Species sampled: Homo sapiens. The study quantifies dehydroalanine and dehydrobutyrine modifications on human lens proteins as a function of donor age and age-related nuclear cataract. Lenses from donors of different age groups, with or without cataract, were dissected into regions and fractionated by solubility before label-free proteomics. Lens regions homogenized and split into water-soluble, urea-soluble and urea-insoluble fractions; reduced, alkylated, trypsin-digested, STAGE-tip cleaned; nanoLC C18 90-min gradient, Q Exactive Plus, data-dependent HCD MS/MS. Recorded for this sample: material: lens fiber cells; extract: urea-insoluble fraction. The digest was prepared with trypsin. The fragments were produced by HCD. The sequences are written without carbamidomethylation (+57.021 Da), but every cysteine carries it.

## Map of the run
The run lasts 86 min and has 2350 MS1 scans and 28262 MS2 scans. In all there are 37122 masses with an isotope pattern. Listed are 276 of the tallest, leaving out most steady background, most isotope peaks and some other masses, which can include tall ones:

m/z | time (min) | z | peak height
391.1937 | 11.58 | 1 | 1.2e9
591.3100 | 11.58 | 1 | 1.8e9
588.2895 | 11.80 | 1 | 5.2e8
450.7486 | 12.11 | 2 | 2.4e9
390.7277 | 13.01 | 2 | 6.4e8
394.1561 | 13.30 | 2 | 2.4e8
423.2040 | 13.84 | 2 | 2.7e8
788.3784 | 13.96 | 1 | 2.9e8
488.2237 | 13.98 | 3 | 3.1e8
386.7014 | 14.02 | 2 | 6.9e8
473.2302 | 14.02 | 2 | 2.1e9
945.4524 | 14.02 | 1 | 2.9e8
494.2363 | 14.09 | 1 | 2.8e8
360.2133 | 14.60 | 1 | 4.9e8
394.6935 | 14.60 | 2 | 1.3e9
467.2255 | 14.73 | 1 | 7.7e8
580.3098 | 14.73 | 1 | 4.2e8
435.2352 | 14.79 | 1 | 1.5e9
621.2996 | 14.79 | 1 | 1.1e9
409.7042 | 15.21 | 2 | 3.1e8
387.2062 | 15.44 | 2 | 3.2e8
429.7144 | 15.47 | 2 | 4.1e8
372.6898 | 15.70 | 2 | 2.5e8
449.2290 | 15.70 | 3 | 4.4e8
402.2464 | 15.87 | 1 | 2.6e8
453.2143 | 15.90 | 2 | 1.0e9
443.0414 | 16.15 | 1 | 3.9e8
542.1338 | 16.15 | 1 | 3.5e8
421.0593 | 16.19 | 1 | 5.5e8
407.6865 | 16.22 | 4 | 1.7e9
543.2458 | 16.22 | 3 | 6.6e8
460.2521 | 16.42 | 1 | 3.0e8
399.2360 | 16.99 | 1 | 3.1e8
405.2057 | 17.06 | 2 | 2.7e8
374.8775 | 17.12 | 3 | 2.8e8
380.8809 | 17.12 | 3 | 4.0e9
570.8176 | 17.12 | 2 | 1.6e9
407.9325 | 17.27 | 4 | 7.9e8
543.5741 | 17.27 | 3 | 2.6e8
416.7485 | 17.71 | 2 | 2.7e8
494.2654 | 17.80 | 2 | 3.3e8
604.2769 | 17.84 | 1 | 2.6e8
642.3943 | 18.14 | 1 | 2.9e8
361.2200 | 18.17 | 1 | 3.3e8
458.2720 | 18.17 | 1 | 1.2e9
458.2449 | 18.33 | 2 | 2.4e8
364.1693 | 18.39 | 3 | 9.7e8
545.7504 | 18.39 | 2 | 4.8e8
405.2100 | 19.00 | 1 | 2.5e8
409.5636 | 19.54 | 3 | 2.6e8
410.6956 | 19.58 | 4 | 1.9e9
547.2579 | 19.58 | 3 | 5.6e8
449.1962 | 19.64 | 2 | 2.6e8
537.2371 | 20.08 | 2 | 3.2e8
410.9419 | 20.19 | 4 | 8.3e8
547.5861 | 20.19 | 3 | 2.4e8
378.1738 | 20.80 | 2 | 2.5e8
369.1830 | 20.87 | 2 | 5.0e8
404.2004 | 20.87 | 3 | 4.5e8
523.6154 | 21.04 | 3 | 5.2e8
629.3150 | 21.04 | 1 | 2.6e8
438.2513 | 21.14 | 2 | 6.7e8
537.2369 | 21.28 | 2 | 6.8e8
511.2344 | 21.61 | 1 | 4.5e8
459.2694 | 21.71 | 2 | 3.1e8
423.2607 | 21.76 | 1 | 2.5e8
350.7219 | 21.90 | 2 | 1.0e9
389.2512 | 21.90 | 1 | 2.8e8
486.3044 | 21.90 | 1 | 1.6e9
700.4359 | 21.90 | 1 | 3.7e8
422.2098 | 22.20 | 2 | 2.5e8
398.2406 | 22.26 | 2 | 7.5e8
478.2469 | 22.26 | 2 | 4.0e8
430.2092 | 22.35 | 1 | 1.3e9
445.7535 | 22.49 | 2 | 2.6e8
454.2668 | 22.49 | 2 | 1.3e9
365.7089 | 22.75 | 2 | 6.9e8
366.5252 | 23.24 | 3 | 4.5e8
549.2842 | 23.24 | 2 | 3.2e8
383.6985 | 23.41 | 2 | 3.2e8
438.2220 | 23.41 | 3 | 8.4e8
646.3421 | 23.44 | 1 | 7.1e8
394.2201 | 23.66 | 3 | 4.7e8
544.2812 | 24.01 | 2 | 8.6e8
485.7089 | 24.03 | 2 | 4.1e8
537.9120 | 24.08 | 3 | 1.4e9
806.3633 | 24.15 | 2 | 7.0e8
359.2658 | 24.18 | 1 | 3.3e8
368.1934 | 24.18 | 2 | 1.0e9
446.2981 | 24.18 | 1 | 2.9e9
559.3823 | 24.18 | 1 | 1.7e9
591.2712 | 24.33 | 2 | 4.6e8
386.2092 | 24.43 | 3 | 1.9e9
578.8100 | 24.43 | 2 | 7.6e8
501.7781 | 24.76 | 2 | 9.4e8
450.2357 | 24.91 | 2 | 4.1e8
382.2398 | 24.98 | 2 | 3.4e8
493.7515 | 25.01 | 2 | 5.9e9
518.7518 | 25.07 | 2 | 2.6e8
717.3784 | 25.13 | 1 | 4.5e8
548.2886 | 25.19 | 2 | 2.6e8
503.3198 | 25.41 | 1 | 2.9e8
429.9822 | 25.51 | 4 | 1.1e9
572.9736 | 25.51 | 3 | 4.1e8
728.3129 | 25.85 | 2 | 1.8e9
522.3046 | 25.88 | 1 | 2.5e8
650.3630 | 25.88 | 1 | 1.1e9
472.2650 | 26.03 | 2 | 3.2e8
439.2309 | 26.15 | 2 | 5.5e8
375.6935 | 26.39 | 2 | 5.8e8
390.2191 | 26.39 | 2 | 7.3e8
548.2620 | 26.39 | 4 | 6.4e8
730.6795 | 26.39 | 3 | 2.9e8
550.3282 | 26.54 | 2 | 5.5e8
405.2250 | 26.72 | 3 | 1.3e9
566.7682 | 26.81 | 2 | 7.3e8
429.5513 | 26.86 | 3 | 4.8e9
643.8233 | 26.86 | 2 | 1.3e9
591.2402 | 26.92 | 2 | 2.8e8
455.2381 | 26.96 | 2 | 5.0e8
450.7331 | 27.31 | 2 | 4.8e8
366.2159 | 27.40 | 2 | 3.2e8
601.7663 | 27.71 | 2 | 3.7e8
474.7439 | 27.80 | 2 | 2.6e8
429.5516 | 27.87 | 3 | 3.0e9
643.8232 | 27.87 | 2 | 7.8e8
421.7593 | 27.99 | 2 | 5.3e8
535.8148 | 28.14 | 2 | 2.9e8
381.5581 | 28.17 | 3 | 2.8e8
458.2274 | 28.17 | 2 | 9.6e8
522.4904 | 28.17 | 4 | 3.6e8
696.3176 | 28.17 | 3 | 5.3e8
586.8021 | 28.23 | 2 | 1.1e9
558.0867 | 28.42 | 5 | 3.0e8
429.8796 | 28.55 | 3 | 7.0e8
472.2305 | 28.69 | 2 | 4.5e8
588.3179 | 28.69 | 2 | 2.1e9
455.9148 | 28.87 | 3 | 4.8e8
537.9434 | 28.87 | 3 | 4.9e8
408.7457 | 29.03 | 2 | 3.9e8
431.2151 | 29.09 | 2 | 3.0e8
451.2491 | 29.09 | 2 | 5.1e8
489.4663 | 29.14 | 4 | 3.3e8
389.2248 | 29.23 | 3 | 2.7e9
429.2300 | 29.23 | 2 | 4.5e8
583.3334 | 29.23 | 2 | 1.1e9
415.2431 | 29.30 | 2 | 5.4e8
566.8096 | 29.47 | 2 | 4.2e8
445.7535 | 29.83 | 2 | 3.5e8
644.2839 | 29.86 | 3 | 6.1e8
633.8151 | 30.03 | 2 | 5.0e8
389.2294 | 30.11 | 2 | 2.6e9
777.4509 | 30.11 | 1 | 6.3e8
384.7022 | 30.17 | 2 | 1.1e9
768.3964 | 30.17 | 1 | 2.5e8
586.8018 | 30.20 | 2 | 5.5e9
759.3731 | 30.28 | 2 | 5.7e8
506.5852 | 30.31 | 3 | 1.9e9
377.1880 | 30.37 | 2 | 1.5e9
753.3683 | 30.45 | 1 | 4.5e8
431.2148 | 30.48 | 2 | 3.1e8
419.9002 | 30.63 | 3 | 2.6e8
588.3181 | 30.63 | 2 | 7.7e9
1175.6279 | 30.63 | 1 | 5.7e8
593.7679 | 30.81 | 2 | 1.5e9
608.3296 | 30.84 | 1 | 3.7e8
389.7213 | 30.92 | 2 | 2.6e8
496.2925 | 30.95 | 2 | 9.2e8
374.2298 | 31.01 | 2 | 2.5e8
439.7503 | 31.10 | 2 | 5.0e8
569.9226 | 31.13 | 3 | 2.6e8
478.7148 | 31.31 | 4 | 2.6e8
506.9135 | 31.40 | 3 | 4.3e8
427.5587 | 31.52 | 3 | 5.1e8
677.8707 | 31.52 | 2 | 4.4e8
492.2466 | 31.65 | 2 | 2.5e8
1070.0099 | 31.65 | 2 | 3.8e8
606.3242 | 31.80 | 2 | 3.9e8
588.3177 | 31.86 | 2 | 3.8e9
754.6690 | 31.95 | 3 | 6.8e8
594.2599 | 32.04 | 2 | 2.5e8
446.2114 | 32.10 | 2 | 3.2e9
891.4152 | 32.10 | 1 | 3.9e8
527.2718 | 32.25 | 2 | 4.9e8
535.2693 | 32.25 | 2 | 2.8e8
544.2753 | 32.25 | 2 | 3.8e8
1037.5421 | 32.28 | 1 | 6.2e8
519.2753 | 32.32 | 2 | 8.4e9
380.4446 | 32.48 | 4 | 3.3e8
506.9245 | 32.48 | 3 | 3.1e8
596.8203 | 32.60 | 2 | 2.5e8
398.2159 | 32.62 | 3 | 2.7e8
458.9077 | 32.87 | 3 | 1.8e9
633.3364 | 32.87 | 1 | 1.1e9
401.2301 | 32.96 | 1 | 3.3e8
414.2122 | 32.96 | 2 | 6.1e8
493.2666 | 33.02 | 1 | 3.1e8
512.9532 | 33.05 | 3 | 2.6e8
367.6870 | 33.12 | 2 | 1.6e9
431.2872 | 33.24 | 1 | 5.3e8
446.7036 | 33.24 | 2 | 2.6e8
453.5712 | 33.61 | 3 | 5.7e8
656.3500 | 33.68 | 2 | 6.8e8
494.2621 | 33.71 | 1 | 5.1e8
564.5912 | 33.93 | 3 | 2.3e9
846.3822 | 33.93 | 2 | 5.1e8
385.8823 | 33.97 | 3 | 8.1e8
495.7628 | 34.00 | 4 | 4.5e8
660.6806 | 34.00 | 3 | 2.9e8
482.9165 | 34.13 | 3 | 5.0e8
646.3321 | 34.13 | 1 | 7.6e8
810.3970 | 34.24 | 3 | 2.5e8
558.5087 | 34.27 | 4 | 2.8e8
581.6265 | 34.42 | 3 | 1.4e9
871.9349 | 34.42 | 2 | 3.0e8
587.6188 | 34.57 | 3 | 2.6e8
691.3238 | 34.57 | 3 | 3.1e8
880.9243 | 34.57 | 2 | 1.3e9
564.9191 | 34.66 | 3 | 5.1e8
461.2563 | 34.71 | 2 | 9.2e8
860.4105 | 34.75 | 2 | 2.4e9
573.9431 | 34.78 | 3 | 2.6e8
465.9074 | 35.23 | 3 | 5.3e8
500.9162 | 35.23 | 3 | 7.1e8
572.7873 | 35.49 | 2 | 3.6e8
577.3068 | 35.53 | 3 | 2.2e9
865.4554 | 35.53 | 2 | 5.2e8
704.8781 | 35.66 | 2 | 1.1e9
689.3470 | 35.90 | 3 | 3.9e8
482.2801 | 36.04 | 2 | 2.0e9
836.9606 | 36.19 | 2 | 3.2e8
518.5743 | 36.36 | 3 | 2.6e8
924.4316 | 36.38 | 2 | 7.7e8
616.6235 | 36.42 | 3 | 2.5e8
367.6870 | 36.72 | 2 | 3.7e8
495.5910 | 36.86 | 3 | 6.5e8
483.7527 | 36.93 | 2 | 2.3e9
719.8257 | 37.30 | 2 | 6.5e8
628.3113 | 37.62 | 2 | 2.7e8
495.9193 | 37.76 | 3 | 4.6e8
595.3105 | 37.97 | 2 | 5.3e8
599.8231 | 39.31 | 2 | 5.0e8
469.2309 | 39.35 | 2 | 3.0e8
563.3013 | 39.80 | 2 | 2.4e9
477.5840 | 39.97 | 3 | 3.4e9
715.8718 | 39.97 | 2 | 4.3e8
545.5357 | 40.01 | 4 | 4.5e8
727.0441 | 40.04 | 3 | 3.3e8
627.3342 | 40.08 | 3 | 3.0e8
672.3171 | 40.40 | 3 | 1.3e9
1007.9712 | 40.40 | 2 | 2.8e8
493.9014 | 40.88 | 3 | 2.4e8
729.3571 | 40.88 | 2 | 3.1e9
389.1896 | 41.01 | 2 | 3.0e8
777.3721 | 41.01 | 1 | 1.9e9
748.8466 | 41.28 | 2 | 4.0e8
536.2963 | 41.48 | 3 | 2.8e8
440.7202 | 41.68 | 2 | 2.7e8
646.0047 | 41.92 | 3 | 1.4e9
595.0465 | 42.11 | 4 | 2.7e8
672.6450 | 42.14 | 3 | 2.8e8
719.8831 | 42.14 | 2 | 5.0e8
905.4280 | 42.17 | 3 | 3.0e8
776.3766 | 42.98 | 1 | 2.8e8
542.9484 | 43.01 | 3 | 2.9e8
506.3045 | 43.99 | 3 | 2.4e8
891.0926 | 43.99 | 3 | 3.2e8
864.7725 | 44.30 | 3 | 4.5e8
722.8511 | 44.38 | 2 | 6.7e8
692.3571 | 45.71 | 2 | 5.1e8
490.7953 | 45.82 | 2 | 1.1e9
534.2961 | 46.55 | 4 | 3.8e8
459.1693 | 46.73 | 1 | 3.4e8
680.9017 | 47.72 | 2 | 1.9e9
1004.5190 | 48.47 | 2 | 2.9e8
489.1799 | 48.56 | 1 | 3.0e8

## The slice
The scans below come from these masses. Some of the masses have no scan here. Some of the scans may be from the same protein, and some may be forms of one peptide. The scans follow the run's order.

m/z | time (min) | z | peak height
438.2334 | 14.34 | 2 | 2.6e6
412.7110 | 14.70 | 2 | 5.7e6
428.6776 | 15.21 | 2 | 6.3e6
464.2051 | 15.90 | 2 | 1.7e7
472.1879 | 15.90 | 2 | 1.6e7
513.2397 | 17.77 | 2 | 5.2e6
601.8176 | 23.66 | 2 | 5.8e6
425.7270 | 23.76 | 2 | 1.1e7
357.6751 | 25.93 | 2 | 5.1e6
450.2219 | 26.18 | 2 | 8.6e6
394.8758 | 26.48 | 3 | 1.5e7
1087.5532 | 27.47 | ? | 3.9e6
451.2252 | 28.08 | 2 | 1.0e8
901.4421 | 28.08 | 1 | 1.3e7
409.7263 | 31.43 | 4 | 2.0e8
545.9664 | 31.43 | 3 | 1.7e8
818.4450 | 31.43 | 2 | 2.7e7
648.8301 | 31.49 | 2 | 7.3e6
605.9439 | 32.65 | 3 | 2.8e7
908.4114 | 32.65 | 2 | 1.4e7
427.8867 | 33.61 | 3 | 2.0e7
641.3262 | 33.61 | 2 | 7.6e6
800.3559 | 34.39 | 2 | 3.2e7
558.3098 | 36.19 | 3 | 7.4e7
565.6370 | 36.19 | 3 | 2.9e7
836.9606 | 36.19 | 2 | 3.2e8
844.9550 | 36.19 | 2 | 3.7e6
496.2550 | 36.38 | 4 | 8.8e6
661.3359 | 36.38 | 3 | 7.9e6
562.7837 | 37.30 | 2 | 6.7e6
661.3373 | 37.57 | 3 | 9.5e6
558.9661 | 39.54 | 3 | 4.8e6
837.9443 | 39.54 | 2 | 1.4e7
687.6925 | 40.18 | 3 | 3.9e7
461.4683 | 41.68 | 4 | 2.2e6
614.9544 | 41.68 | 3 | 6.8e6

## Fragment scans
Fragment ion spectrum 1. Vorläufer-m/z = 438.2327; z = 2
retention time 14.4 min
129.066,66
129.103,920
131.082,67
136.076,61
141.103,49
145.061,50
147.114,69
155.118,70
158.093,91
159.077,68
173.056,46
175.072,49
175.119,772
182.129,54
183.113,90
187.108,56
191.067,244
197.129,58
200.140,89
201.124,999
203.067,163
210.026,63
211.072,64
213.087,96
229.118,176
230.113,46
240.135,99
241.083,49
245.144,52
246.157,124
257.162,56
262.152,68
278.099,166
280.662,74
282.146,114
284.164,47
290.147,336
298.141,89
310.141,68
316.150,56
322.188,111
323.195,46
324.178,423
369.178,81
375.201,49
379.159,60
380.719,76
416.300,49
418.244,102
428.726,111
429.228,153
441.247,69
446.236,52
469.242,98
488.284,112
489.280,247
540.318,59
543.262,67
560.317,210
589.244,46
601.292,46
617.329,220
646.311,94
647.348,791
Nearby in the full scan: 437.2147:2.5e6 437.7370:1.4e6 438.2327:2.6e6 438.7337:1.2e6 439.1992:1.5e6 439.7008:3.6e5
Possible identities: {"DISAAKDR": 0.99}
Protein: Filensin (BFSP1, Q12934)
Peak labels: 201.124 is a2, 647.348 is y6, 175.119 is y1, 324.178 is y6^2+, 290.147 is y2, 489.280 is y4, 560.317 is y5, 229.118 is b2, 429.228 is parent-H2O^2+, 418.244 is y3, 158.093 is y1-NH3, 200.140 is internal AK, 298.141 is b3-H2O, 369.178 is b4-H2O, 380.719 is y7^2+, 280.662 is y5^2+, 159.077 is internal SA, 131.082 is internal SA-CO, 316.150 is b3, 245.144 is y4^2+, 230.113 is internal SAA

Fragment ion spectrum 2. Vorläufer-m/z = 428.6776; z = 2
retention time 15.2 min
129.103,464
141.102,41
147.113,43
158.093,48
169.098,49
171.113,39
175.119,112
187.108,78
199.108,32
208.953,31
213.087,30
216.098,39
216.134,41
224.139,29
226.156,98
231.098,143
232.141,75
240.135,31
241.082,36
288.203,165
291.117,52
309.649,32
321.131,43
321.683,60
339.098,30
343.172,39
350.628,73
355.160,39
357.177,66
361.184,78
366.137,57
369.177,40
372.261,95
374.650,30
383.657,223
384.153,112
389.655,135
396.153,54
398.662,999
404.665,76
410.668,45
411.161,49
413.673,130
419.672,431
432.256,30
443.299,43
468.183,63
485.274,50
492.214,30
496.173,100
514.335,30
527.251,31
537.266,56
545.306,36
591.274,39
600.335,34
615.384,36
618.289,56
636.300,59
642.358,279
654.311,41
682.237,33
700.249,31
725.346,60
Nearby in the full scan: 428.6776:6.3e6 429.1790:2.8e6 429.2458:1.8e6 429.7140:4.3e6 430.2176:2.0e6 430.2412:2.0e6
Possible identities: none found

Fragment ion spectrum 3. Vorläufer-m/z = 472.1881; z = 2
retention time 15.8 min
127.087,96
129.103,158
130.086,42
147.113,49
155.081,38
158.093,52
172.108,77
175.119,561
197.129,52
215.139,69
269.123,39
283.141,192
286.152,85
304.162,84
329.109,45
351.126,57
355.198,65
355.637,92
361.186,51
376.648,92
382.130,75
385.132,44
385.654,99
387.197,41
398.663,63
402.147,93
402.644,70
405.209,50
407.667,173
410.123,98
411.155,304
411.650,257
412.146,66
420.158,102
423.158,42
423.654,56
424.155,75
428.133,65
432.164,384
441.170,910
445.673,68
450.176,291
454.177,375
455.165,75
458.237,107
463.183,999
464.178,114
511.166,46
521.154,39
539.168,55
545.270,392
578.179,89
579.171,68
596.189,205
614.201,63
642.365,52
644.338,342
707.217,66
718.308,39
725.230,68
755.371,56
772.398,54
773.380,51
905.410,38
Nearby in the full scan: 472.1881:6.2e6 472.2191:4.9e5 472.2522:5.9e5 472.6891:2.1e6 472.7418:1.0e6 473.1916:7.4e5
Possible identities: {"EIEETER and a calcium ion in place of two protons (+37.947 Da), position not fixed by the fragments": 0.90}
Protein: Filensin (BFSP1, Q12934)
Peak labels: 463.183 is parent-H2O^2+, 175.119 is y1, 407.667 is y6^2+, 410.123 is b3, 286.152 is y2-H2O, 304.162 is y2, 382.130 is a3, 215.139 is a2, 398.663 is y6-H2O^2+, 351.126 is y5^2+, 539.168 is b4, 158.093 is y1-NH3, 405.209 is y3, 387.197 is y3-H2O, 521.154 is b4-H2O

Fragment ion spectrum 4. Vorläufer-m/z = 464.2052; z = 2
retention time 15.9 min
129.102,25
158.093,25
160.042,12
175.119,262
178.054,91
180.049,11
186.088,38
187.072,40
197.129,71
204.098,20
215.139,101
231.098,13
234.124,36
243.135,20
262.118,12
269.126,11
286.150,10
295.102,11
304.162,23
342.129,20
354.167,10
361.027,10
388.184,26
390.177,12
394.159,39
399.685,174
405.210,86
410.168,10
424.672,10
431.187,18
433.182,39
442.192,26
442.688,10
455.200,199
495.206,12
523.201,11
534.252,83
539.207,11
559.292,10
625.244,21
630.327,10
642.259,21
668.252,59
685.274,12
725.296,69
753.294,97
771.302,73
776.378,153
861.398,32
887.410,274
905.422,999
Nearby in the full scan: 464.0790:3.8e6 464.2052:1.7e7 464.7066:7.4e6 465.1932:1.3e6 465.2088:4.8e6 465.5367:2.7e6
Possible identities: no reliable match

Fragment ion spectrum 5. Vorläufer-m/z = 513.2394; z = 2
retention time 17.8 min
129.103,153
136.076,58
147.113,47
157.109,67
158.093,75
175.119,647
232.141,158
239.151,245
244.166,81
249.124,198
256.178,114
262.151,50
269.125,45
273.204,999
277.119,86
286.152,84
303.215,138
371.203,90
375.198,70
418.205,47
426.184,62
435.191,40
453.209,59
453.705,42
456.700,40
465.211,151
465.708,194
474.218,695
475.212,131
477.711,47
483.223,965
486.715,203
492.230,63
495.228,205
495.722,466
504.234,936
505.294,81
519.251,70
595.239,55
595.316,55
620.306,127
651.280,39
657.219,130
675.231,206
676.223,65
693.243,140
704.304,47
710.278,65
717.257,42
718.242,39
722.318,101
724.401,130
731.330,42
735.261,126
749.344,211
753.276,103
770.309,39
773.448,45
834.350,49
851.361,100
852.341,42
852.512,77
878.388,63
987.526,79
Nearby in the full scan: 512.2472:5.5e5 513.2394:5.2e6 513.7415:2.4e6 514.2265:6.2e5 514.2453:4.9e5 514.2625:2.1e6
Possible identities: {"VRDLEAER plus a calcium ion in place of two protons (+37.947 Da), site not determined": 0.90}
Protein: Filensin (BFSP1, Q12934)
Peak labels: 504.234 is parent-H2O^2+, 175.119 is y1, 239.151 is b2-NH3, 256.178 is b2, 753.276 is y6-NH3, 722.318 is b6, 851.361 is b7, 371.203 is b3, 286.152 is y2-H2O, 158.093 is y1-NH3, 375.198 is y3, 157.109 is y1-H2O, 426.184 is b7^2+, 704.304 is b6-H2O, 651.280 is b5, 770.309 is y6

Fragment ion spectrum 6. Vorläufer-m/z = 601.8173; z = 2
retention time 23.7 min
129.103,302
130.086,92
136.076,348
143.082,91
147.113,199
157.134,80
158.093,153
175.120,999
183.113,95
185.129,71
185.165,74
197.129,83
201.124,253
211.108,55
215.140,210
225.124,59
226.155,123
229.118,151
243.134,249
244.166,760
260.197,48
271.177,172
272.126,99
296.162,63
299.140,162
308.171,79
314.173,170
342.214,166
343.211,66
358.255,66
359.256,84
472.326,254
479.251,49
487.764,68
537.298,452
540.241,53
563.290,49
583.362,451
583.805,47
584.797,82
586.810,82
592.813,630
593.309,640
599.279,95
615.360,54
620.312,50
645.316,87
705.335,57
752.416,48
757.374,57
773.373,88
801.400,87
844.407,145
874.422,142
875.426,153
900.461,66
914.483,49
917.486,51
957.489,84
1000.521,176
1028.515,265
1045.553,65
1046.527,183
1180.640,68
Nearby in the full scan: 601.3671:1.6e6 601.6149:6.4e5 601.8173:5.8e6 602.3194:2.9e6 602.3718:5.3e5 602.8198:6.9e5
Possible identities: no reliable match

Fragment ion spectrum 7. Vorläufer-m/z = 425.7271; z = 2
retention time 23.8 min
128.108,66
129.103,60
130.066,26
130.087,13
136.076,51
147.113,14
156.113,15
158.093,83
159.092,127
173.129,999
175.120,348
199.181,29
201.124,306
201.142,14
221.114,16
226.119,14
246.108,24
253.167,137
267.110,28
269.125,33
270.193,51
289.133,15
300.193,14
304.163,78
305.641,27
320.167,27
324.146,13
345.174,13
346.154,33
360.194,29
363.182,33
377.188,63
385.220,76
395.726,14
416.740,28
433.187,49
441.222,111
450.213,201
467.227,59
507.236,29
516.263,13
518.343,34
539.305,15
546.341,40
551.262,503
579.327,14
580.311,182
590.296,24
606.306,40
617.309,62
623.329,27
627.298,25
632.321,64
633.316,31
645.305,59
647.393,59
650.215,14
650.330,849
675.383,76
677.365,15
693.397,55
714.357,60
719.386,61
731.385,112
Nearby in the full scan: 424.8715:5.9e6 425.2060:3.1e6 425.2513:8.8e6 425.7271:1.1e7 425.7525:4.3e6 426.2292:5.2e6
Possible identities: {"SIVTSGMR": 0.99}
Protein: Filensin (BFSP1, Q12934)
Peak labels: 173.129 is a2, 650.330 is y6, 551.262 is y5, 175.120 is y1, 201.124 is b2, 450.213 is y4, 158.093 is y1-NH3, 632.321 is y6-H2O, 433.187 is y4-NH3, 346.154 is y3-NH3, 363.182 is y3, 246.108 is internal TSG, 289.133 is y2-NH3, 300.193 is b3, 345.174 is y3-H2O

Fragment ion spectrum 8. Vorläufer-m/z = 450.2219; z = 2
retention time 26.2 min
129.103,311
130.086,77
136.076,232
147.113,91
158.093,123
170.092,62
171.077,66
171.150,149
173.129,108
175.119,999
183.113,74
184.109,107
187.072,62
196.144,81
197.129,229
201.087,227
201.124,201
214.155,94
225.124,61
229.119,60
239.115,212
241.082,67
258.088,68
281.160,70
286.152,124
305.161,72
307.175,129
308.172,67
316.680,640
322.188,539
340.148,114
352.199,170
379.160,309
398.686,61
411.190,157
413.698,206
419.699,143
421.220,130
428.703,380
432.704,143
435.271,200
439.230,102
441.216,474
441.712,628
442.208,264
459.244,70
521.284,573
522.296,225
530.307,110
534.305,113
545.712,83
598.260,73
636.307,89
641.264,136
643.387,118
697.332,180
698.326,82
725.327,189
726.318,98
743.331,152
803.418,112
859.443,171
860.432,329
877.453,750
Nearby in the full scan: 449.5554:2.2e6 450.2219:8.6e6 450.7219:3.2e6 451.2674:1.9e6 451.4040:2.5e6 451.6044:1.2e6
Possible identities: unassigned

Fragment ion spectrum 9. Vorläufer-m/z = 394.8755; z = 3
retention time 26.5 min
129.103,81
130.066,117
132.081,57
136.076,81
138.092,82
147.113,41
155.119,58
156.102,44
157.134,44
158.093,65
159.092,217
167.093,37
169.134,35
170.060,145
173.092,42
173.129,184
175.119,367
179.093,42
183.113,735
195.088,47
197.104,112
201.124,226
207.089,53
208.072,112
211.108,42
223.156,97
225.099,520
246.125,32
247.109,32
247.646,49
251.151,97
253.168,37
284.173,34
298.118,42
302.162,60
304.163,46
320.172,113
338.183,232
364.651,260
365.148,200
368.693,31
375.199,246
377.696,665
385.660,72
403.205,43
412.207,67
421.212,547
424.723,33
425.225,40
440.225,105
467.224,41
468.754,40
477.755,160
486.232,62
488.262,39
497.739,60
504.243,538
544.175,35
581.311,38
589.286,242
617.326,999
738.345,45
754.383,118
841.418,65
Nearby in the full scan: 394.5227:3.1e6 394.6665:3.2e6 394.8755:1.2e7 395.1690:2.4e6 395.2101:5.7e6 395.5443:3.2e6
Possible identities: {"EVLSHLQ[Deamidated]AQ[Deamidated]R": 0.99}
Protein: Filensin (BFSP1, Q12934)
Peak labels: 617.326 is y5, 377.696 is y6^2+, 421.212 is y7^2+, 504.243 is y4, 225.099 is internal SH, 175.119 is y1, 375.199 is y3, 338.183 is internal LSH, 201.124 is a2, 477.755 is y8^2+, 754.383 is y6, 320.172 is internal LSH-H2O, 197.104 is internal SH-CO, 223.156 is internal HL-CO, 251.151 is internal HL, 412.207 is y7-H2O^2+, 158.093 is y1-NH3, 841.418 is y7, 486.232 is y4-H2O, 207.089 is internal SH-H2O, 304.163 is y2, 211.108 is b2-H2O, 467.224 is internal SHLQ[Deamidated], 468.754 is y8-H2O^2+

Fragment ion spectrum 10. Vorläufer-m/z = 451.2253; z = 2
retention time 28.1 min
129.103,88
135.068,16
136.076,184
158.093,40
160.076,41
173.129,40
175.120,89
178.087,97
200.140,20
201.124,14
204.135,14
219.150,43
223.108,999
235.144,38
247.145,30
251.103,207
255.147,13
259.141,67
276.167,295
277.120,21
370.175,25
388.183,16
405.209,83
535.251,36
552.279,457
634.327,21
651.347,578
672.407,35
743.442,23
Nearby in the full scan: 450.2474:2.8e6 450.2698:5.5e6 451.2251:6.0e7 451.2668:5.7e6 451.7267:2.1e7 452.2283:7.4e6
Possible identities: {"SYVFQ[Deamidated]TR": 0.99}
Protein: Filensin (BFSP1, Q12934)
Peak labels: 223.108 is a2, 651.347 is y5, 552.279 is y4, 276.167 is y2, 251.103 is b2, 136.076 is immonium Y, 175.120 is y1, 405.209 is y3, 259.141 is y2-NH3, 219.150 is internal VF-CO, 158.093 is y1-NH3, 535.251 is y4-NH3, 247.145 is internal VF, 634.327 is y5-NH3, 277.120 is internal FQ[Deamidated], 388.183 is y3-NH3

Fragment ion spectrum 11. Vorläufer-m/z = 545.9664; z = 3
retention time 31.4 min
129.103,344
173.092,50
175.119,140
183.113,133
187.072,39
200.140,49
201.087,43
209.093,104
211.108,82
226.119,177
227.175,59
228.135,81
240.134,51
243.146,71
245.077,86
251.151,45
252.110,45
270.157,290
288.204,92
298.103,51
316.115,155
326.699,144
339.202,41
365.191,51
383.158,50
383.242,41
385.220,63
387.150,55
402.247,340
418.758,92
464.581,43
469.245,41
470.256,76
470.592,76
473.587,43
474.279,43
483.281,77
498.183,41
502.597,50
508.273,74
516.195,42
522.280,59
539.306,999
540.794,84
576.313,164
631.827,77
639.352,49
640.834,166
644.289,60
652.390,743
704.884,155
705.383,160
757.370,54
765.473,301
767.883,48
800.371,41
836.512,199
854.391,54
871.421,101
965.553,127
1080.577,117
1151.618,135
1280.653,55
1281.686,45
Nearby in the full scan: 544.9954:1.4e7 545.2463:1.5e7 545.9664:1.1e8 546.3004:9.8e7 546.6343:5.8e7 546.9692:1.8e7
Possible identities: {"LNKEADEALLHNLR": 0.99}
Protein: Filensin (BFSP1, Q12934)
Peak labels: 539.306 is y4, 652.390 is y5, 402.247 is y3, 765.473 is y6, 270.157 is y4^2+, 836.512 is y7, 640.834 is y11^2+, 576.313 is y10^2+, 705.383 is y12^2+ iso1, 704.884 is y12^2+, 316.115 is internal EAD, 326.699 is y5^2+, 175.119 is y1, 1151.618 is y10, 965.553 is y8, 1080.577 is y9, 871.421 is b8, 288.204 is y2, 418.758 is y7^2+, 245.077 is internal DE, 540.794 is y9^2+, 211.108 is b2-NH3, 228.135 is b2, 631.827 is y11-H2O^2+, 483.281 is y8^2+, 470.592 is y12^3+ iso1, 470.256 is y12^3+, 508.273 is y13^3+, 243.146 is internal NK, 385.220 is y3-NH3, 522.280 is y4-NH3, 227.175 is internal LL, 387.150 is internal ADEA, 1280.653 is y11, 854.391 is b8-NH3, 298.103 is internal EAD-H2O, 365.191 is internal LHN, 173.092 is internal EA-CO, 200.140 is a2, 251.151 is internal LH, 252.110 is internal HN, 201.087 is internal EA, 474.279 is y8-H2O^2+, 339.202 is b3-NH3, 383.242 is y6^2+, 187.072 is internal AD

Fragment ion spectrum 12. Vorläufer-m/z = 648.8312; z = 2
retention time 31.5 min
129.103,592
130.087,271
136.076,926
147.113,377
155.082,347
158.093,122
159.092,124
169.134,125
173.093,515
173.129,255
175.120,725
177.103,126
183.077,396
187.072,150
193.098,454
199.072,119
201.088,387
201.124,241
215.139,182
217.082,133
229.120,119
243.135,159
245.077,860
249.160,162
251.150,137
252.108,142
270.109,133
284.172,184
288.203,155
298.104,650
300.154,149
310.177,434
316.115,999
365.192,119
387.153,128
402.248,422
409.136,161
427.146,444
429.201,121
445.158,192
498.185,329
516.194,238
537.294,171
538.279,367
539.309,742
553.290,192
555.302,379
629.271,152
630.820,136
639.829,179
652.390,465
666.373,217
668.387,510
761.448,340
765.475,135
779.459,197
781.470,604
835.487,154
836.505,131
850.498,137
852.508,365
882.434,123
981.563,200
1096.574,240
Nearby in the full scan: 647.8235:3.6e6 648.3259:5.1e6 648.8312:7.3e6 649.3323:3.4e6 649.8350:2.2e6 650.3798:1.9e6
Compared with scan 11, this peptide measures about 339.23 Da lighter. Shared peaks include scan 11's y1, y2 and y3.
Possible identities: {"EADEALLH[Oxidation]NLR": 0.75, "something unlisted": 0.25}
Protein: Filensin (BFSP1, Q12934), if the peptide is right
Peak labels: 316.115 is b3, 245.077 is internal DE, 175.120 is y1, 298.104 is b3-H2O, 781.470 is y6, 173.093 is a2, 668.387 is y5, 427.146 is b4-H2O, 402.248 is y3, 183.077 is b2-H2O, 201.088 is b2, 555.302 is y4, 538.279 is y4-NH3, 852.508 is y7, 498.185 is b5-H2O, 1096.574 is y9, 516.194 is b5, 445.158 is b4, 639.829 is parent-H2O^2+, 537.294 is y4-H2O, 288.203 is y2, 835.487 is y7-NH3, 187.072 is internal AD, 217.082 is internal DE-CO, 387.153 is internal ADEA, 158.093 is y1-NH3, 429.201 is internal DEAL

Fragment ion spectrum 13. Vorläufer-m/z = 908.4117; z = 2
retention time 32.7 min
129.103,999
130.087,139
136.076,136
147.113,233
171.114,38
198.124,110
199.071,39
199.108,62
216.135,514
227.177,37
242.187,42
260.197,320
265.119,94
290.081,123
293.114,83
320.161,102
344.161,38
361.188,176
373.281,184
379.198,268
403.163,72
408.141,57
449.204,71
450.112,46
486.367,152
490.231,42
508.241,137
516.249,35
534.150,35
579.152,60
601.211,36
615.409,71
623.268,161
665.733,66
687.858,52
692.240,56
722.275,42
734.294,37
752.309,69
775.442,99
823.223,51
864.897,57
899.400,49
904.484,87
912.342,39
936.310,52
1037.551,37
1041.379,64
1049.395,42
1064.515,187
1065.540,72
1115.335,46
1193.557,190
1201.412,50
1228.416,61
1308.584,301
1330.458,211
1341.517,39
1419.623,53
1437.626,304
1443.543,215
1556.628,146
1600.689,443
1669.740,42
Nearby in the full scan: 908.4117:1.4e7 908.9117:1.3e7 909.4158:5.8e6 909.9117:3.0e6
Possible identities: {"SKYEN[Deamidated]ECECQ[Deamidated]LLLK": 0.99}
Protein: Filensin (BFSP1, Q12934)
Peak labels: 129.103 is y1-H2O, 216.135 is b2, 1600.689 is y12, 260.197 is y2, 1437.626 is y11, 1308.584 is y10, 379.198 is b3, 147.113 is y1, 1443.543 is b11, 1330.458 is b10, 1193.557 is y9, 1064.515 is y8, 373.281 is y3, 361.188 is b3-H2O, 623.268 is b5, 486.367 is y4, 1556.628 is b12, 130.087 is y1-NH3, 508.241 is b4, 136.076 is immonium Y, 290.081 is internal EC, 198.124 is b2-H2O, 775.442 is y6, 265.119 is internal YE-CO, 904.484 is y7, 293.114 is internal YE, 403.163 is internal CQ[Deamidated]L, 615.409 is y5, 752.309 is b6, 665.733 is b10^2+, 1041.379 is b8, 199.108 is b2-NH3, 579.152 is internal ECEC, 864.897 is y13^2+, 408.141 is internal YEN[Deamidated], 1419.623 is y11-H2O, 1201.412 is b9, 899.400 is parent-H2O^2+, 450.112 is internal CEC, 490.231 is b4-H2O, 242.187 is y2-H2O, 722.275 is b11^2+, 912.342 is b7, 734.294 is b6-H2O, 227.177 is internal LL, 601.211 is b9^2+, 534.150 is internal EN[Deamidated]EC, 516.249 is internal CQ[Deamidated]LL

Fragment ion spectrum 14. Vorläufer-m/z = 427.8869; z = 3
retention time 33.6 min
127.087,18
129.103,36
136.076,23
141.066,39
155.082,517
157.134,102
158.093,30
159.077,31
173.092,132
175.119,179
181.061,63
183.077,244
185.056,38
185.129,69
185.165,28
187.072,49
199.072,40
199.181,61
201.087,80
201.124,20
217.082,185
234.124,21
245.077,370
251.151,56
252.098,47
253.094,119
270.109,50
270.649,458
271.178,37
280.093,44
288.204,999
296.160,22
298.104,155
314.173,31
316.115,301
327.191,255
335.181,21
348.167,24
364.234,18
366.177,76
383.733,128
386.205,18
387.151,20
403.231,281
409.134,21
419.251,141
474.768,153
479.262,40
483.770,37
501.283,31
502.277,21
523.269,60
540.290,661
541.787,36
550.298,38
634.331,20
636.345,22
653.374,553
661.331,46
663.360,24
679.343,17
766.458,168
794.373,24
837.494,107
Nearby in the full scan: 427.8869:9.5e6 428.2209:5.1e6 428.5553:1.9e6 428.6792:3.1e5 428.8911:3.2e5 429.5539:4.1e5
Possible identities: {"EADEALLHN[Deamidated]LR": 0.99}
Protein: Filensin (BFSP1, Q12934)
Peak labels: 288.204 is y2, 540.290 is y4, 653.374 is y5, 270.649 is y4^2+, 245.077 is internal DE, 316.115 is b3, 403.231 is y3, 327.191 is y5^2+, 183.077 is b2-H2O, 217.082 is internal DE-CO, 175.119 is y1, 766.458 is y6, 298.104 is b3-H2O, 474.768 is y8-H2O^2+, 419.251 is y7^2+, 173.092 is a2, 383.733 is y6^2+, 253.094 is internal HN[Deamidated], 837.494 is y7, 157.134 is internal AL-CO, 201.087 is b2, 366.177 is internal LHN[Deamidated], 185.129 is internal AL, 251.151 is internal LH, 187.072 is internal AD, 479.262 is internal LLHN[Deamidated], 271.178 is y2-NH3, 483.770 is y8^2+, 314.173 is internal EAL, 159.077 is internal AD-CO, 158.093 is y1-NH3, 296.160 is internal EAL-H2O, 636.345 is y5-NH3, 387.151 is internal ADEA, 364.234 is internal LLH, 386.205 is y3-NH3

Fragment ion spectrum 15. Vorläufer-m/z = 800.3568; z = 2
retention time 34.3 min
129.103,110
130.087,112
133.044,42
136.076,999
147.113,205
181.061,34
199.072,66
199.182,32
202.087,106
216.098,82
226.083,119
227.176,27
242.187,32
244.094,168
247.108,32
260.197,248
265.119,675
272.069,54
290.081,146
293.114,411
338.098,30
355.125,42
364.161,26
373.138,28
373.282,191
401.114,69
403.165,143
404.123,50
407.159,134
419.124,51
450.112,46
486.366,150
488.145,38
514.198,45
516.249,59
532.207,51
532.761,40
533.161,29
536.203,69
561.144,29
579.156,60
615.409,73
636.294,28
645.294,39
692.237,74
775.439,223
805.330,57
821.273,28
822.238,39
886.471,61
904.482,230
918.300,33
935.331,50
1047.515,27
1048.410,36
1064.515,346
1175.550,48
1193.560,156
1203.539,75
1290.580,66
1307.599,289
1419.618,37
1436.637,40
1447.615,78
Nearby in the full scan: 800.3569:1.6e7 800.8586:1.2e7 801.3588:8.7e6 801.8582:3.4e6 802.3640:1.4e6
Compared with scan 13, the neutral mass is about 216.11 Da lighter. The peaks in common include scan 13's y2, y3, y4, y5, y6, y7, y8 and y9. Shifted by that mass: that scan's b5 to 407.159 (b3 here), b6 to 536.203 (b4 here).
Possible identities: {"YENECECQ[Deamidated]LLLK": 0.99}
Protein: Filensin (BFSP1, Q12934)
Peak labels: 136.076 is immonium Y, 265.119 is a2, 293.114 is b2, 1064.515 is y8, 1307.599 is y10, 260.197 is y2, 904.482 is y7, 775.439 is y6, 147.113 is y1, 373.282 is y3, 244.094 is internal EN, 1193.560 is y9, 486.366 is y4, 290.081 is internal EC, 403.165 is internal CQ[Deamidated]L, 407.159 is b3, 226.083 is internal EN-H2O, 130.087 is y1-NH3, 129.103 is y1-H2O, 216.098 is internal EN-CO, 615.409 is y5, 401.114 is internal ECE-H2O, 536.203 is b4, 1290.580 is y10-NH3, 886.471 is y7-H2O, 579.156 is internal ECEC, 516.249 is internal CQ[Deamidated]LL, 272.069 is internal EC-H2O, 419.124 is internal ECE, 532.207 is internal ECQ[Deamidated]L, 404.123 is internal NEC, 1175.550 is y9-H2O, 450.112 is internal CEC, 133.044 is immonium C(cam), 355.125 is internal ENE-H2O, 532.761 is y8^2+, 1436.637 is y11, 645.294 is y10-H2O^2+, 1419.618 is y11-NH3, 199.182 is internal LL-CO, 242.187 is y2-H2O, 373.138 is internal ENE, 227.176 is internal LL

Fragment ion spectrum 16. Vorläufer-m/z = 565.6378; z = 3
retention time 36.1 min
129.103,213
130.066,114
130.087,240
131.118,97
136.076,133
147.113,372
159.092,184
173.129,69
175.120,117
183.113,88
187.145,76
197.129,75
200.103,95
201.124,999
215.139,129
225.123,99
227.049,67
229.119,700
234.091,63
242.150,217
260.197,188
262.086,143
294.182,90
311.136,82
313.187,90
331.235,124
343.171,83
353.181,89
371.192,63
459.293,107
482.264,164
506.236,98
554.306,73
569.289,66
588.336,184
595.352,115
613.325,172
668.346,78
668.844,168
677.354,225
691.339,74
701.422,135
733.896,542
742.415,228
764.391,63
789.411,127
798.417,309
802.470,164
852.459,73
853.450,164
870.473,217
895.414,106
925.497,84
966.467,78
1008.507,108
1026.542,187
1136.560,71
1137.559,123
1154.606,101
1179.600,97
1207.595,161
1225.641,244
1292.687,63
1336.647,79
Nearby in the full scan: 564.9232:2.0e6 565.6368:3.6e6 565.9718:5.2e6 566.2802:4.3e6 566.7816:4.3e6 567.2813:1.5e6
Possible identities: unknown

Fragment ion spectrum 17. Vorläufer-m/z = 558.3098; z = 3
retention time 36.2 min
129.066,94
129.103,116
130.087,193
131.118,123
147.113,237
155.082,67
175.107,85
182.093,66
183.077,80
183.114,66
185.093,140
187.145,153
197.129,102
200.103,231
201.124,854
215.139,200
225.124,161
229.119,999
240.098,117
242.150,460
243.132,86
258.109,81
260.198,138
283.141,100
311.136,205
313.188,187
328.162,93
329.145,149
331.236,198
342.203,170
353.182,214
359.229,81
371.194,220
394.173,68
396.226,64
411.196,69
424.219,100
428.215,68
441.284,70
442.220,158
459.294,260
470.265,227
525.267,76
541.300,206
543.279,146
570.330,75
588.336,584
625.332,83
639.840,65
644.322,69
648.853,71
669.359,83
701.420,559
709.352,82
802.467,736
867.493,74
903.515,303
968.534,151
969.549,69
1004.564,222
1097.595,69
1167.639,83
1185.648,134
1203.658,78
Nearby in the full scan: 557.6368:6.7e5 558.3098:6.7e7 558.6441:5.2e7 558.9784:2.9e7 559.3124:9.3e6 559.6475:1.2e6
Possible identities: {"VELQAQTTTLEQAIK": 0.99}
Protein: Filensin (BFSP1, Q12934)
Peak labels: 229.119 is b2, 201.124 is a2, 802.467 is y7, 588.336 is y5, 701.420 is y6, 242.150 is internal LQ, 903.515 is y8, 459.294 is y4, 147.113 is y1, 200.103 is internal QA, 470.265 is b4, 1004.564 is y9, 371.194 is internal ELQ, 353.182 is internal ELQ-H2O, 541.300 is b5, 311.136 is internal EQA-H2O, 215.139 is internal TL, 331.236 is y3, 130.087 is y1-NH3, 313.188 is internal LQA, 342.203 is b3, 225.124 is internal EL-H2O, 187.145 is internal TL-CO, 329.145 is internal EQA, 260.198 is y2, 1185.648 is y11-H2O, 240.098 is internal EQ-H2O, 129.103 is y1-H2O, 197.129 is internal TL-H2O, 328.162 is internal QAQ, 243.132 is internal EL, 669.359 is b6, 258.109 is internal EQ, 1203.658 is y11, 570.330 is y5-H2O, 441.284 is y4-H2O

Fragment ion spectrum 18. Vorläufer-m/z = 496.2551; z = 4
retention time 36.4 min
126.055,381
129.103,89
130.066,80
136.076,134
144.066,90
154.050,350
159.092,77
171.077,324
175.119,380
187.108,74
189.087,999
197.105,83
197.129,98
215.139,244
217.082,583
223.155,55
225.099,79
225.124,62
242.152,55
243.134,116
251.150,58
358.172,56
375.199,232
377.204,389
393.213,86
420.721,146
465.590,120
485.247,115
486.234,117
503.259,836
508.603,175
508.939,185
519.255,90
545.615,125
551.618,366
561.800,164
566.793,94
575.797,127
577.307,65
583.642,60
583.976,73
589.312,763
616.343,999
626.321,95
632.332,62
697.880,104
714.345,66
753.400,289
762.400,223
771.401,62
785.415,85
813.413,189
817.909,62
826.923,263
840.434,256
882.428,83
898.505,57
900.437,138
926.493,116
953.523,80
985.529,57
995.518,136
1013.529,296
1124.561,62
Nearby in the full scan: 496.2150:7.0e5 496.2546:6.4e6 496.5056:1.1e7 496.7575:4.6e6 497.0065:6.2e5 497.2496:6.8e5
Possible identities: {"SQ[Deamidated]LEEGREVLSHLQAQ[Deamidated]R": 0.98}
Protein: Filensin (BFSP1, Q12934)
Peak labels: 189.087 is a2, 616.343 is y5, 503.259 is y4, 589.312 is y15^3+, 217.082 is b2, 377.204 is y6^2+, 175.119 is y1, 551.618 is y14^3+, 753.400 is y6, 826.923 is y14^2+, 840.434 is y7, 215.139 is internal Q[Deamidated]L-CO, 375.199 is y3, 762.400 is y13^2+, 508.939 is y13^3+ iso1, 508.603 is y13^3+, 420.721 is y7^2+, 465.590 is y12^3+, 486.234 is y4-NH3, 243.134 is internal Q[Deamidated]L, 485.247 is y4-H2O, 697.880 is y12^2+, 197.105 is internal SH-CO, 953.523 is y8, 225.099 is internal SH, 1124.561 is b10-H2O, 632.332 is y16^3+, 251.150 is internal HL, 358.172 is y3-NH3, 223.155 is internal HL-CO, 242.152 is internal LQ

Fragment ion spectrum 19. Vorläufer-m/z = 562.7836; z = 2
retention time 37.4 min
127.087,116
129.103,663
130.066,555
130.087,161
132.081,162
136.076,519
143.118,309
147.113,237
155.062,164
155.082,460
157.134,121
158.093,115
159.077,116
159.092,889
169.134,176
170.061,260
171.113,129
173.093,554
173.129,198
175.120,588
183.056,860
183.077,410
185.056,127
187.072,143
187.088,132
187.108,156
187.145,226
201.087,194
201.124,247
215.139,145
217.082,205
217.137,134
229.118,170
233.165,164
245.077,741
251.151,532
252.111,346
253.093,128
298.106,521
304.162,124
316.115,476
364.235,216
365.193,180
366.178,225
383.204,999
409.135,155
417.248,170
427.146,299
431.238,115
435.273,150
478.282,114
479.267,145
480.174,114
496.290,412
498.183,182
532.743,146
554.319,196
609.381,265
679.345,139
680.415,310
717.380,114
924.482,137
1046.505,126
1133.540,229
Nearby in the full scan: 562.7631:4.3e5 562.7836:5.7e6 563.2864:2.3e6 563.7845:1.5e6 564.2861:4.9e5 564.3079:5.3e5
Relative to scan 14, this peptide measures about 157.09 Da lighter. Recurring here: scan 14's b2 and b3. Shifted by that mass: that scan's y4 to 383.204 (y3 here), y5 to 496.290 (y4 here), y6 to 609.381 (y5 here), y7 to 680.415 (y6 here).
Possible identities: {"EADEALLHNL": 0.99}
Protein: Filensin (BFSP1, Q12934)
Peak labels: 383.204 is y3, 173.093 is a2, 298.106 is b3-H2O, 316.115 is b3, 496.290 is y4, 183.077 is b2-H2O, 680.415 is y6, 427.146 is b4-H2O, 609.381 is y5, 366.178 is y3-NH3, 364.235 is internal LLH, 201.087 is b2, 498.183 is b5-H2O, 365.193 is y3-H2O, 229.118 is y2-NH3, 435.273 is internal ALLH, 479.267 is y4-NH3, 924.482 is y8, 478.282 is y4-H2O

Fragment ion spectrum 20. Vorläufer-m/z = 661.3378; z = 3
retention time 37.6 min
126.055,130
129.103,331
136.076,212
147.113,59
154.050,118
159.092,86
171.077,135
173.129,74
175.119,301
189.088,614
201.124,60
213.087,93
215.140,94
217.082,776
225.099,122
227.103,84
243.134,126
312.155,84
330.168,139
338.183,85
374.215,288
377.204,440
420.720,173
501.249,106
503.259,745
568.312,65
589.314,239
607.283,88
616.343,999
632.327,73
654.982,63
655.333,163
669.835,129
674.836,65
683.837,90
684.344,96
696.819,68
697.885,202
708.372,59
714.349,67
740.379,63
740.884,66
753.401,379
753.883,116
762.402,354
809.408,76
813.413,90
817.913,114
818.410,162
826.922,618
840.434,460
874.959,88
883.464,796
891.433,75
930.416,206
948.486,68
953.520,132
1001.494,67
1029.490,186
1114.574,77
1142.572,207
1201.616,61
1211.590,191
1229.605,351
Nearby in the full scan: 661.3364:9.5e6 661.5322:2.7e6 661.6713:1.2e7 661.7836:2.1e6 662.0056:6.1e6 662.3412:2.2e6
Same neutral mass as scan 18, at another charge. A modification may sit on another residue here, which would move the fragments between the two sites. The peaks in common include that scan's y7, y7^2+, y8, y12^2+, y13^2+, y14^2+, y15^3+ and y16^3+.
Possible identities: {"SQ[Deamidated]LEEGREVLSHLQ[Deamidated]AQR": 0.95}
Protein: Filensin (BFSP1, Q12934)
Peak labels: 616.343 is y5, 883.464 is y15^2+, 217.082 is b2, 503.259 is y4, 826.922 is y14^2+, 189.088 is a2, 840.434 is y7, 377.204 is y6^2+, 753.401 is y6, 762.402 is y13^2+, 1229.605 is b11, 175.119 is y1, 374.215 is y3, 589.314 is y15^3+, 1142.572 is b10, 930.416 is b8, 697.885 is y12^2+, 1211.590 is b11-H2O, 1029.490 is b9, 420.720 is y7^2+, 655.333 is parent-H2O^3+, 818.410 is y14-NH3^2+, 330.168 is b3, 953.520 is y8, 243.134 is internal Q[Deamidated]L, 225.099 is internal SH, 753.883 is y13-NH3^2+, 817.913 is y14-H2O^2+, 684.344 is b12^2+ iso1, 215.140 is internal Q[Deamidated]L-CO, 683.837 is b12^2+, 874.959 is y15-NH3^2+, 338.183 is internal LSH, 312.155 is b3-H2O, 1114.574 is a10, 173.129 is internal LS-CO, 632.327 is y16^3+, 1001.494 is a9, 740.884 is b13^2+ iso1, 674.836 is b12-H2O^2+, 740.379 is b13^2+, 1201.616 is a11, 201.124 is internal LS

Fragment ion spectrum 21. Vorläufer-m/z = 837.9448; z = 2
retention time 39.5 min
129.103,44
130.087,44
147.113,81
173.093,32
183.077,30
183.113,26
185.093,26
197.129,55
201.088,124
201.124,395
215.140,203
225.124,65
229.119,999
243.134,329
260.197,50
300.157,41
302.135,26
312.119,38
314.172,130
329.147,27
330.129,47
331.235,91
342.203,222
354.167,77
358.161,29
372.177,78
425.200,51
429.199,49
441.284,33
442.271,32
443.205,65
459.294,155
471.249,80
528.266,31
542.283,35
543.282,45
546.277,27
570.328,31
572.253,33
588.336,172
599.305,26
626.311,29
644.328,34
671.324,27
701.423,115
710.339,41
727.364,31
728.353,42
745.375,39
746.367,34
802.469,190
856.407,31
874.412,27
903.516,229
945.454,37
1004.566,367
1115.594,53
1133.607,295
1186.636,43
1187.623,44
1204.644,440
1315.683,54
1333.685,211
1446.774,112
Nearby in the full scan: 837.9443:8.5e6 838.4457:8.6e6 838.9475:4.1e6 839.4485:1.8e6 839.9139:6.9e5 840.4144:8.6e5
Relative to scan 17, the neutral mass is about 1.97 Da heavier. The peaks in common include that scan's y2, y3, y4, y5, y6, y7, y8 and y9. Moved by the same mass: scan 17's b6 to 671.324.
Possible identities: {"VELQ[Deamidated]AQ[Deamidated]TTTLEQAIK": 0.99}
Protein: Filensin (BFSP1, Q12934)
Peak labels: 229.119 is b2, 1204.644 is y11, 201.124 is a2, 1004.566 is y9, 243.134 is internal EL, 1133.607 is y10, 903.516 is y8, 342.203 is b3, 1333.685 is y12, 215.140 is internal TL, 802.469 is y7, 588.336 is y5, 459.294 is y4, 314.172 is internal LQ[Deamidated]A, 201.088 is internal Q[Deamidated]A, 701.423 is y6, 1446.774 is y13, 331.235 is y3, 147.113 is y1, 471.249 is b4, 372.177 is internal ELQ[Deamidated], 354.167 is internal ELQ[Deamidated]-H2O, 225.124 is internal EL-H2O, 197.129 is internal TL-H2O, 1315.683 is y12-H2O, 1115.594 is y10-H2O, 260.197 is y2, 330.129 is internal Q[Deamidated]AQ[Deamidated], 129.103 is y1-H2O, 130.087 is y1-NH3, 1187.623 is y11-NH3, 1186.636 is y11-H2O, 542.283 is b5, 441.284 is y4-H2O, 442.271 is y4-NH3, 173.093 is internal Q[Deamidated]A-CO, 570.328 is y5-H2O, 329.147 is internal EQA, 671.324 is b6, 302.135 is internal AQ[Deamidated]T

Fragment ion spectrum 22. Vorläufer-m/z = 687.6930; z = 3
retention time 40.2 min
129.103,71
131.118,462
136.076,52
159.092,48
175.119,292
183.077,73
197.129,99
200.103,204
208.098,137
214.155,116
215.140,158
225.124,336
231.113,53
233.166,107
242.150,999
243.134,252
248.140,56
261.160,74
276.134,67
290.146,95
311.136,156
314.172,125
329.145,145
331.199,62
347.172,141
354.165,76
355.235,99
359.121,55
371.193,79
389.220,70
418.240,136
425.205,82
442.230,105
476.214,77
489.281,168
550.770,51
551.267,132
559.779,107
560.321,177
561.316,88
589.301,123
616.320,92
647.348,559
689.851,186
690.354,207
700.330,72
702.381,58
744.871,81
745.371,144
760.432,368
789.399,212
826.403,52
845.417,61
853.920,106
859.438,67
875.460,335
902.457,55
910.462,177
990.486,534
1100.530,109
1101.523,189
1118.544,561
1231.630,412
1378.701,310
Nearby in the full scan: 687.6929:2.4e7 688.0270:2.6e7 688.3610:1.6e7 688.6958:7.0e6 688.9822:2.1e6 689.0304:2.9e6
Against scan 1, the neutral mass is about 1185.61 Da heavier. Recurring here: scan 1's y1, y2, y3, y4, y5 and y6.
Possible identities: {"LQLEAQFLQDDISAAKDR": 0.99}
Protein: Filensin (BFSP1, Q12934)
Peak labels: 242.150 is b2, 1118.544 is y10, 647.348 is y6, 990.486 is y9, 1231.630 is y11, 760.432 is y7, 225.124 is b2-NH3, 875.460 is y8, 1378.701 is y12, 175.119 is y1, 243.134 is internal LE, 789.399 is y14^2+, 690.354 is y12^2+ iso1, 200.103 is internal AQ, 1101.523 is y10-NH3, 689.851 is y12^2+, 910.462 is y16^2+, 560.321 is y5, 489.281 is y4, 215.140 is internal LE-CO, 311.136 is internal EAQ-H2O, 329.145 is internal EAQ, 745.371 is y13-NH3^2+, 347.172 is internal AQF, 418.240 is y3, 551.267 is y10-NH3^2+, 314.172 is internal LEA, 214.155 is a2, 1100.530 is y10-H2O, 233.166 is internal FL-CO, 559.779 is y10^2+, 853.920 is y15^2+, 442.230 is internal QLEA, 355.235 is b3, 290.146 is y2, 616.320 is y11^2+, 744.871 is y13-H2O^2+, 371.193 is internal QLE, 476.214 is internal EAQF, 261.160 is internal FL, 389.220 is internal QFL, 276.134 is internal QF, 845.417 is y15-NH3^2+, 248.140 is internal QF-CO, 359.121 is internal QDD, 550.770 is y10-H2O^2+

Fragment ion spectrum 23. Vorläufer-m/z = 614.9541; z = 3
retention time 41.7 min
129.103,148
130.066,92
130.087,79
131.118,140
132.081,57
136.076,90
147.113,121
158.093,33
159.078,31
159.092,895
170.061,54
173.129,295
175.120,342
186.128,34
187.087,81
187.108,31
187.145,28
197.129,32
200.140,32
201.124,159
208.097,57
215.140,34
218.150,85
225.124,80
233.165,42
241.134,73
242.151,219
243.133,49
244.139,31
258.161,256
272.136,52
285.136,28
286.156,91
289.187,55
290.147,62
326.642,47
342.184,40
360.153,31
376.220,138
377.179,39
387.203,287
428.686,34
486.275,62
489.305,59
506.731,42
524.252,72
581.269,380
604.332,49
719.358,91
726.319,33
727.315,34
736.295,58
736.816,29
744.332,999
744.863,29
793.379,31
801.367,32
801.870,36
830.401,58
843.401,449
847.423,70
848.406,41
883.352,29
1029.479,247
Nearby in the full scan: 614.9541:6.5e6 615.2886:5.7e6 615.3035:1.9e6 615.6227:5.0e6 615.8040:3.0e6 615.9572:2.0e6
Possible identities: {"LQLEAQFLQDDISAAK with an iron(III) ion in place of three protons (+52.911 Da) (unlocalised)": 0.90}
Protein: Filensin (BFSP1, Q12934)
Peak labels: 242.151 is b2, 201.124 is y2-NH3, 129.103 is y1-H2O, 376.220 is y4, 147.113 is y1, 719.358 is y7, 218.150 is y2, 225.124 is b2-NH3, 130.087 is y1-NH3, 847.423 is y8, 489.305 is y5, 289.187 is y3, 604.332 is y6, 200.140 is y2-H2O, 883.352 is b7

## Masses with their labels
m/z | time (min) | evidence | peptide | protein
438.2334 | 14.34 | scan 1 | DISAAKDR | BFSP1
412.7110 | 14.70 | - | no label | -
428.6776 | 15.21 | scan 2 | no label | -
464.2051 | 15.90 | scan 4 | no label | -
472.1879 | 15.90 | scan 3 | EIEETER + a calcium ion in place of two protons (+37.947 Da) (site open) | BFSP1
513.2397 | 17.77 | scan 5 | VRDLEAER with a calcium ion in place of two protons (+37.947 Da); the site is not settled | BFSP1
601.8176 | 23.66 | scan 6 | no label | -
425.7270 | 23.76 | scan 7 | SIVTSGMR | BFSP1
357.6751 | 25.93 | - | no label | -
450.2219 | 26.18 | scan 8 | no label | -
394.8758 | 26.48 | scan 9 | EVLSHLQ[Deamidated]AQ[Deamidated]R | BFSP1
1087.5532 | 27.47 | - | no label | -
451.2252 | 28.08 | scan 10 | SYVFQ[Deamidated]TR | BFSP1
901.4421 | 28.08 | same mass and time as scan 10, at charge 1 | SYVFQ[Deamidated]TR | BFSP1
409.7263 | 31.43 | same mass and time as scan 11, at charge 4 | LNKEADEALLHNLR | BFSP1
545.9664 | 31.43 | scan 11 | LNKEADEALLHNLR | BFSP1
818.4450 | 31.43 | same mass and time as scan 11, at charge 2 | LNKEADEALLHNLR | BFSP1
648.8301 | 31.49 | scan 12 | EADEALLH[Oxidation]NLR (uncertain) | BFSP1, if the peptide is right
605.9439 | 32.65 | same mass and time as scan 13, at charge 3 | SKYEN[Deamidated]ECECQ[Deamidated]LLLK | BFSP1
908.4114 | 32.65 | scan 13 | SKYEN[Deamidated]ECECQ[Deamidated]LLLK | BFSP1
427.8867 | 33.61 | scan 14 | EADEALLHN[Deamidated]LR | BFSP1
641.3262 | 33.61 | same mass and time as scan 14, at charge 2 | EADEALLHN[Deamidated]LR | BFSP1
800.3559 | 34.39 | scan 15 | YENECECQ[Deamidated]LLLK | BFSP1
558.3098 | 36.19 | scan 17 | VELQAQTTTLEQAIK | BFSP1
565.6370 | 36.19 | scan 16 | no label | -
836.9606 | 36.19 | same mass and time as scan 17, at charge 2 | VELQAQTTTLEQAIK | BFSP1
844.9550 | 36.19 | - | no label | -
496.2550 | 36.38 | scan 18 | SQ[Deamidated]LEEGREVLSHLQAQ[Deamidated]R | BFSP1
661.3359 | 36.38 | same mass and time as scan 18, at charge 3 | SQ[Deamidated]LEEGREVLSHLQAQ[Deamidated]R | BFSP1
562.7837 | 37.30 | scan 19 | EADEALLHNL | BFSP1
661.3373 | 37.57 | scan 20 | SQ[Deamidated]LEEGREVLSHLQ[Deamidated]AQR | BFSP1
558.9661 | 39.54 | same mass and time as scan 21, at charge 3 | VELQ[Deamidated]AQ[Deamidated]TTTLEQAIK | BFSP1
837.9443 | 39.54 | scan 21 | VELQ[Deamidated]AQ[Deamidated]TTTLEQAIK | BFSP1
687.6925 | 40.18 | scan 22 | LQLEAQFLQDDISAAKDR | BFSP1
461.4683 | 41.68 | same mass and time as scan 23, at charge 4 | LQLEAQFLQDDISAAK plus an iron(III) ion in place of three protons (+52.911 Da), site not determined | BFSP1
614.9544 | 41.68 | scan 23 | LQLEAQFLQDDISAAK and an iron(III) ion in place of three protons (+52.911 Da), position not fixed by the fragments | BFSP1

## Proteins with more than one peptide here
- Scans 1, 3, 5, 7, 9, 10, 11, 13, 14, 15, 17, 18, 19, 20, 21, 22 and 23: 15 peptides of Filensin (BFSP1, Q12934). These scans cover residues 5-11, 99-106, 125-138, 144-175, 201-208, 223-254 and 277-283 of its 665 residues. Scan 12 may belong here too.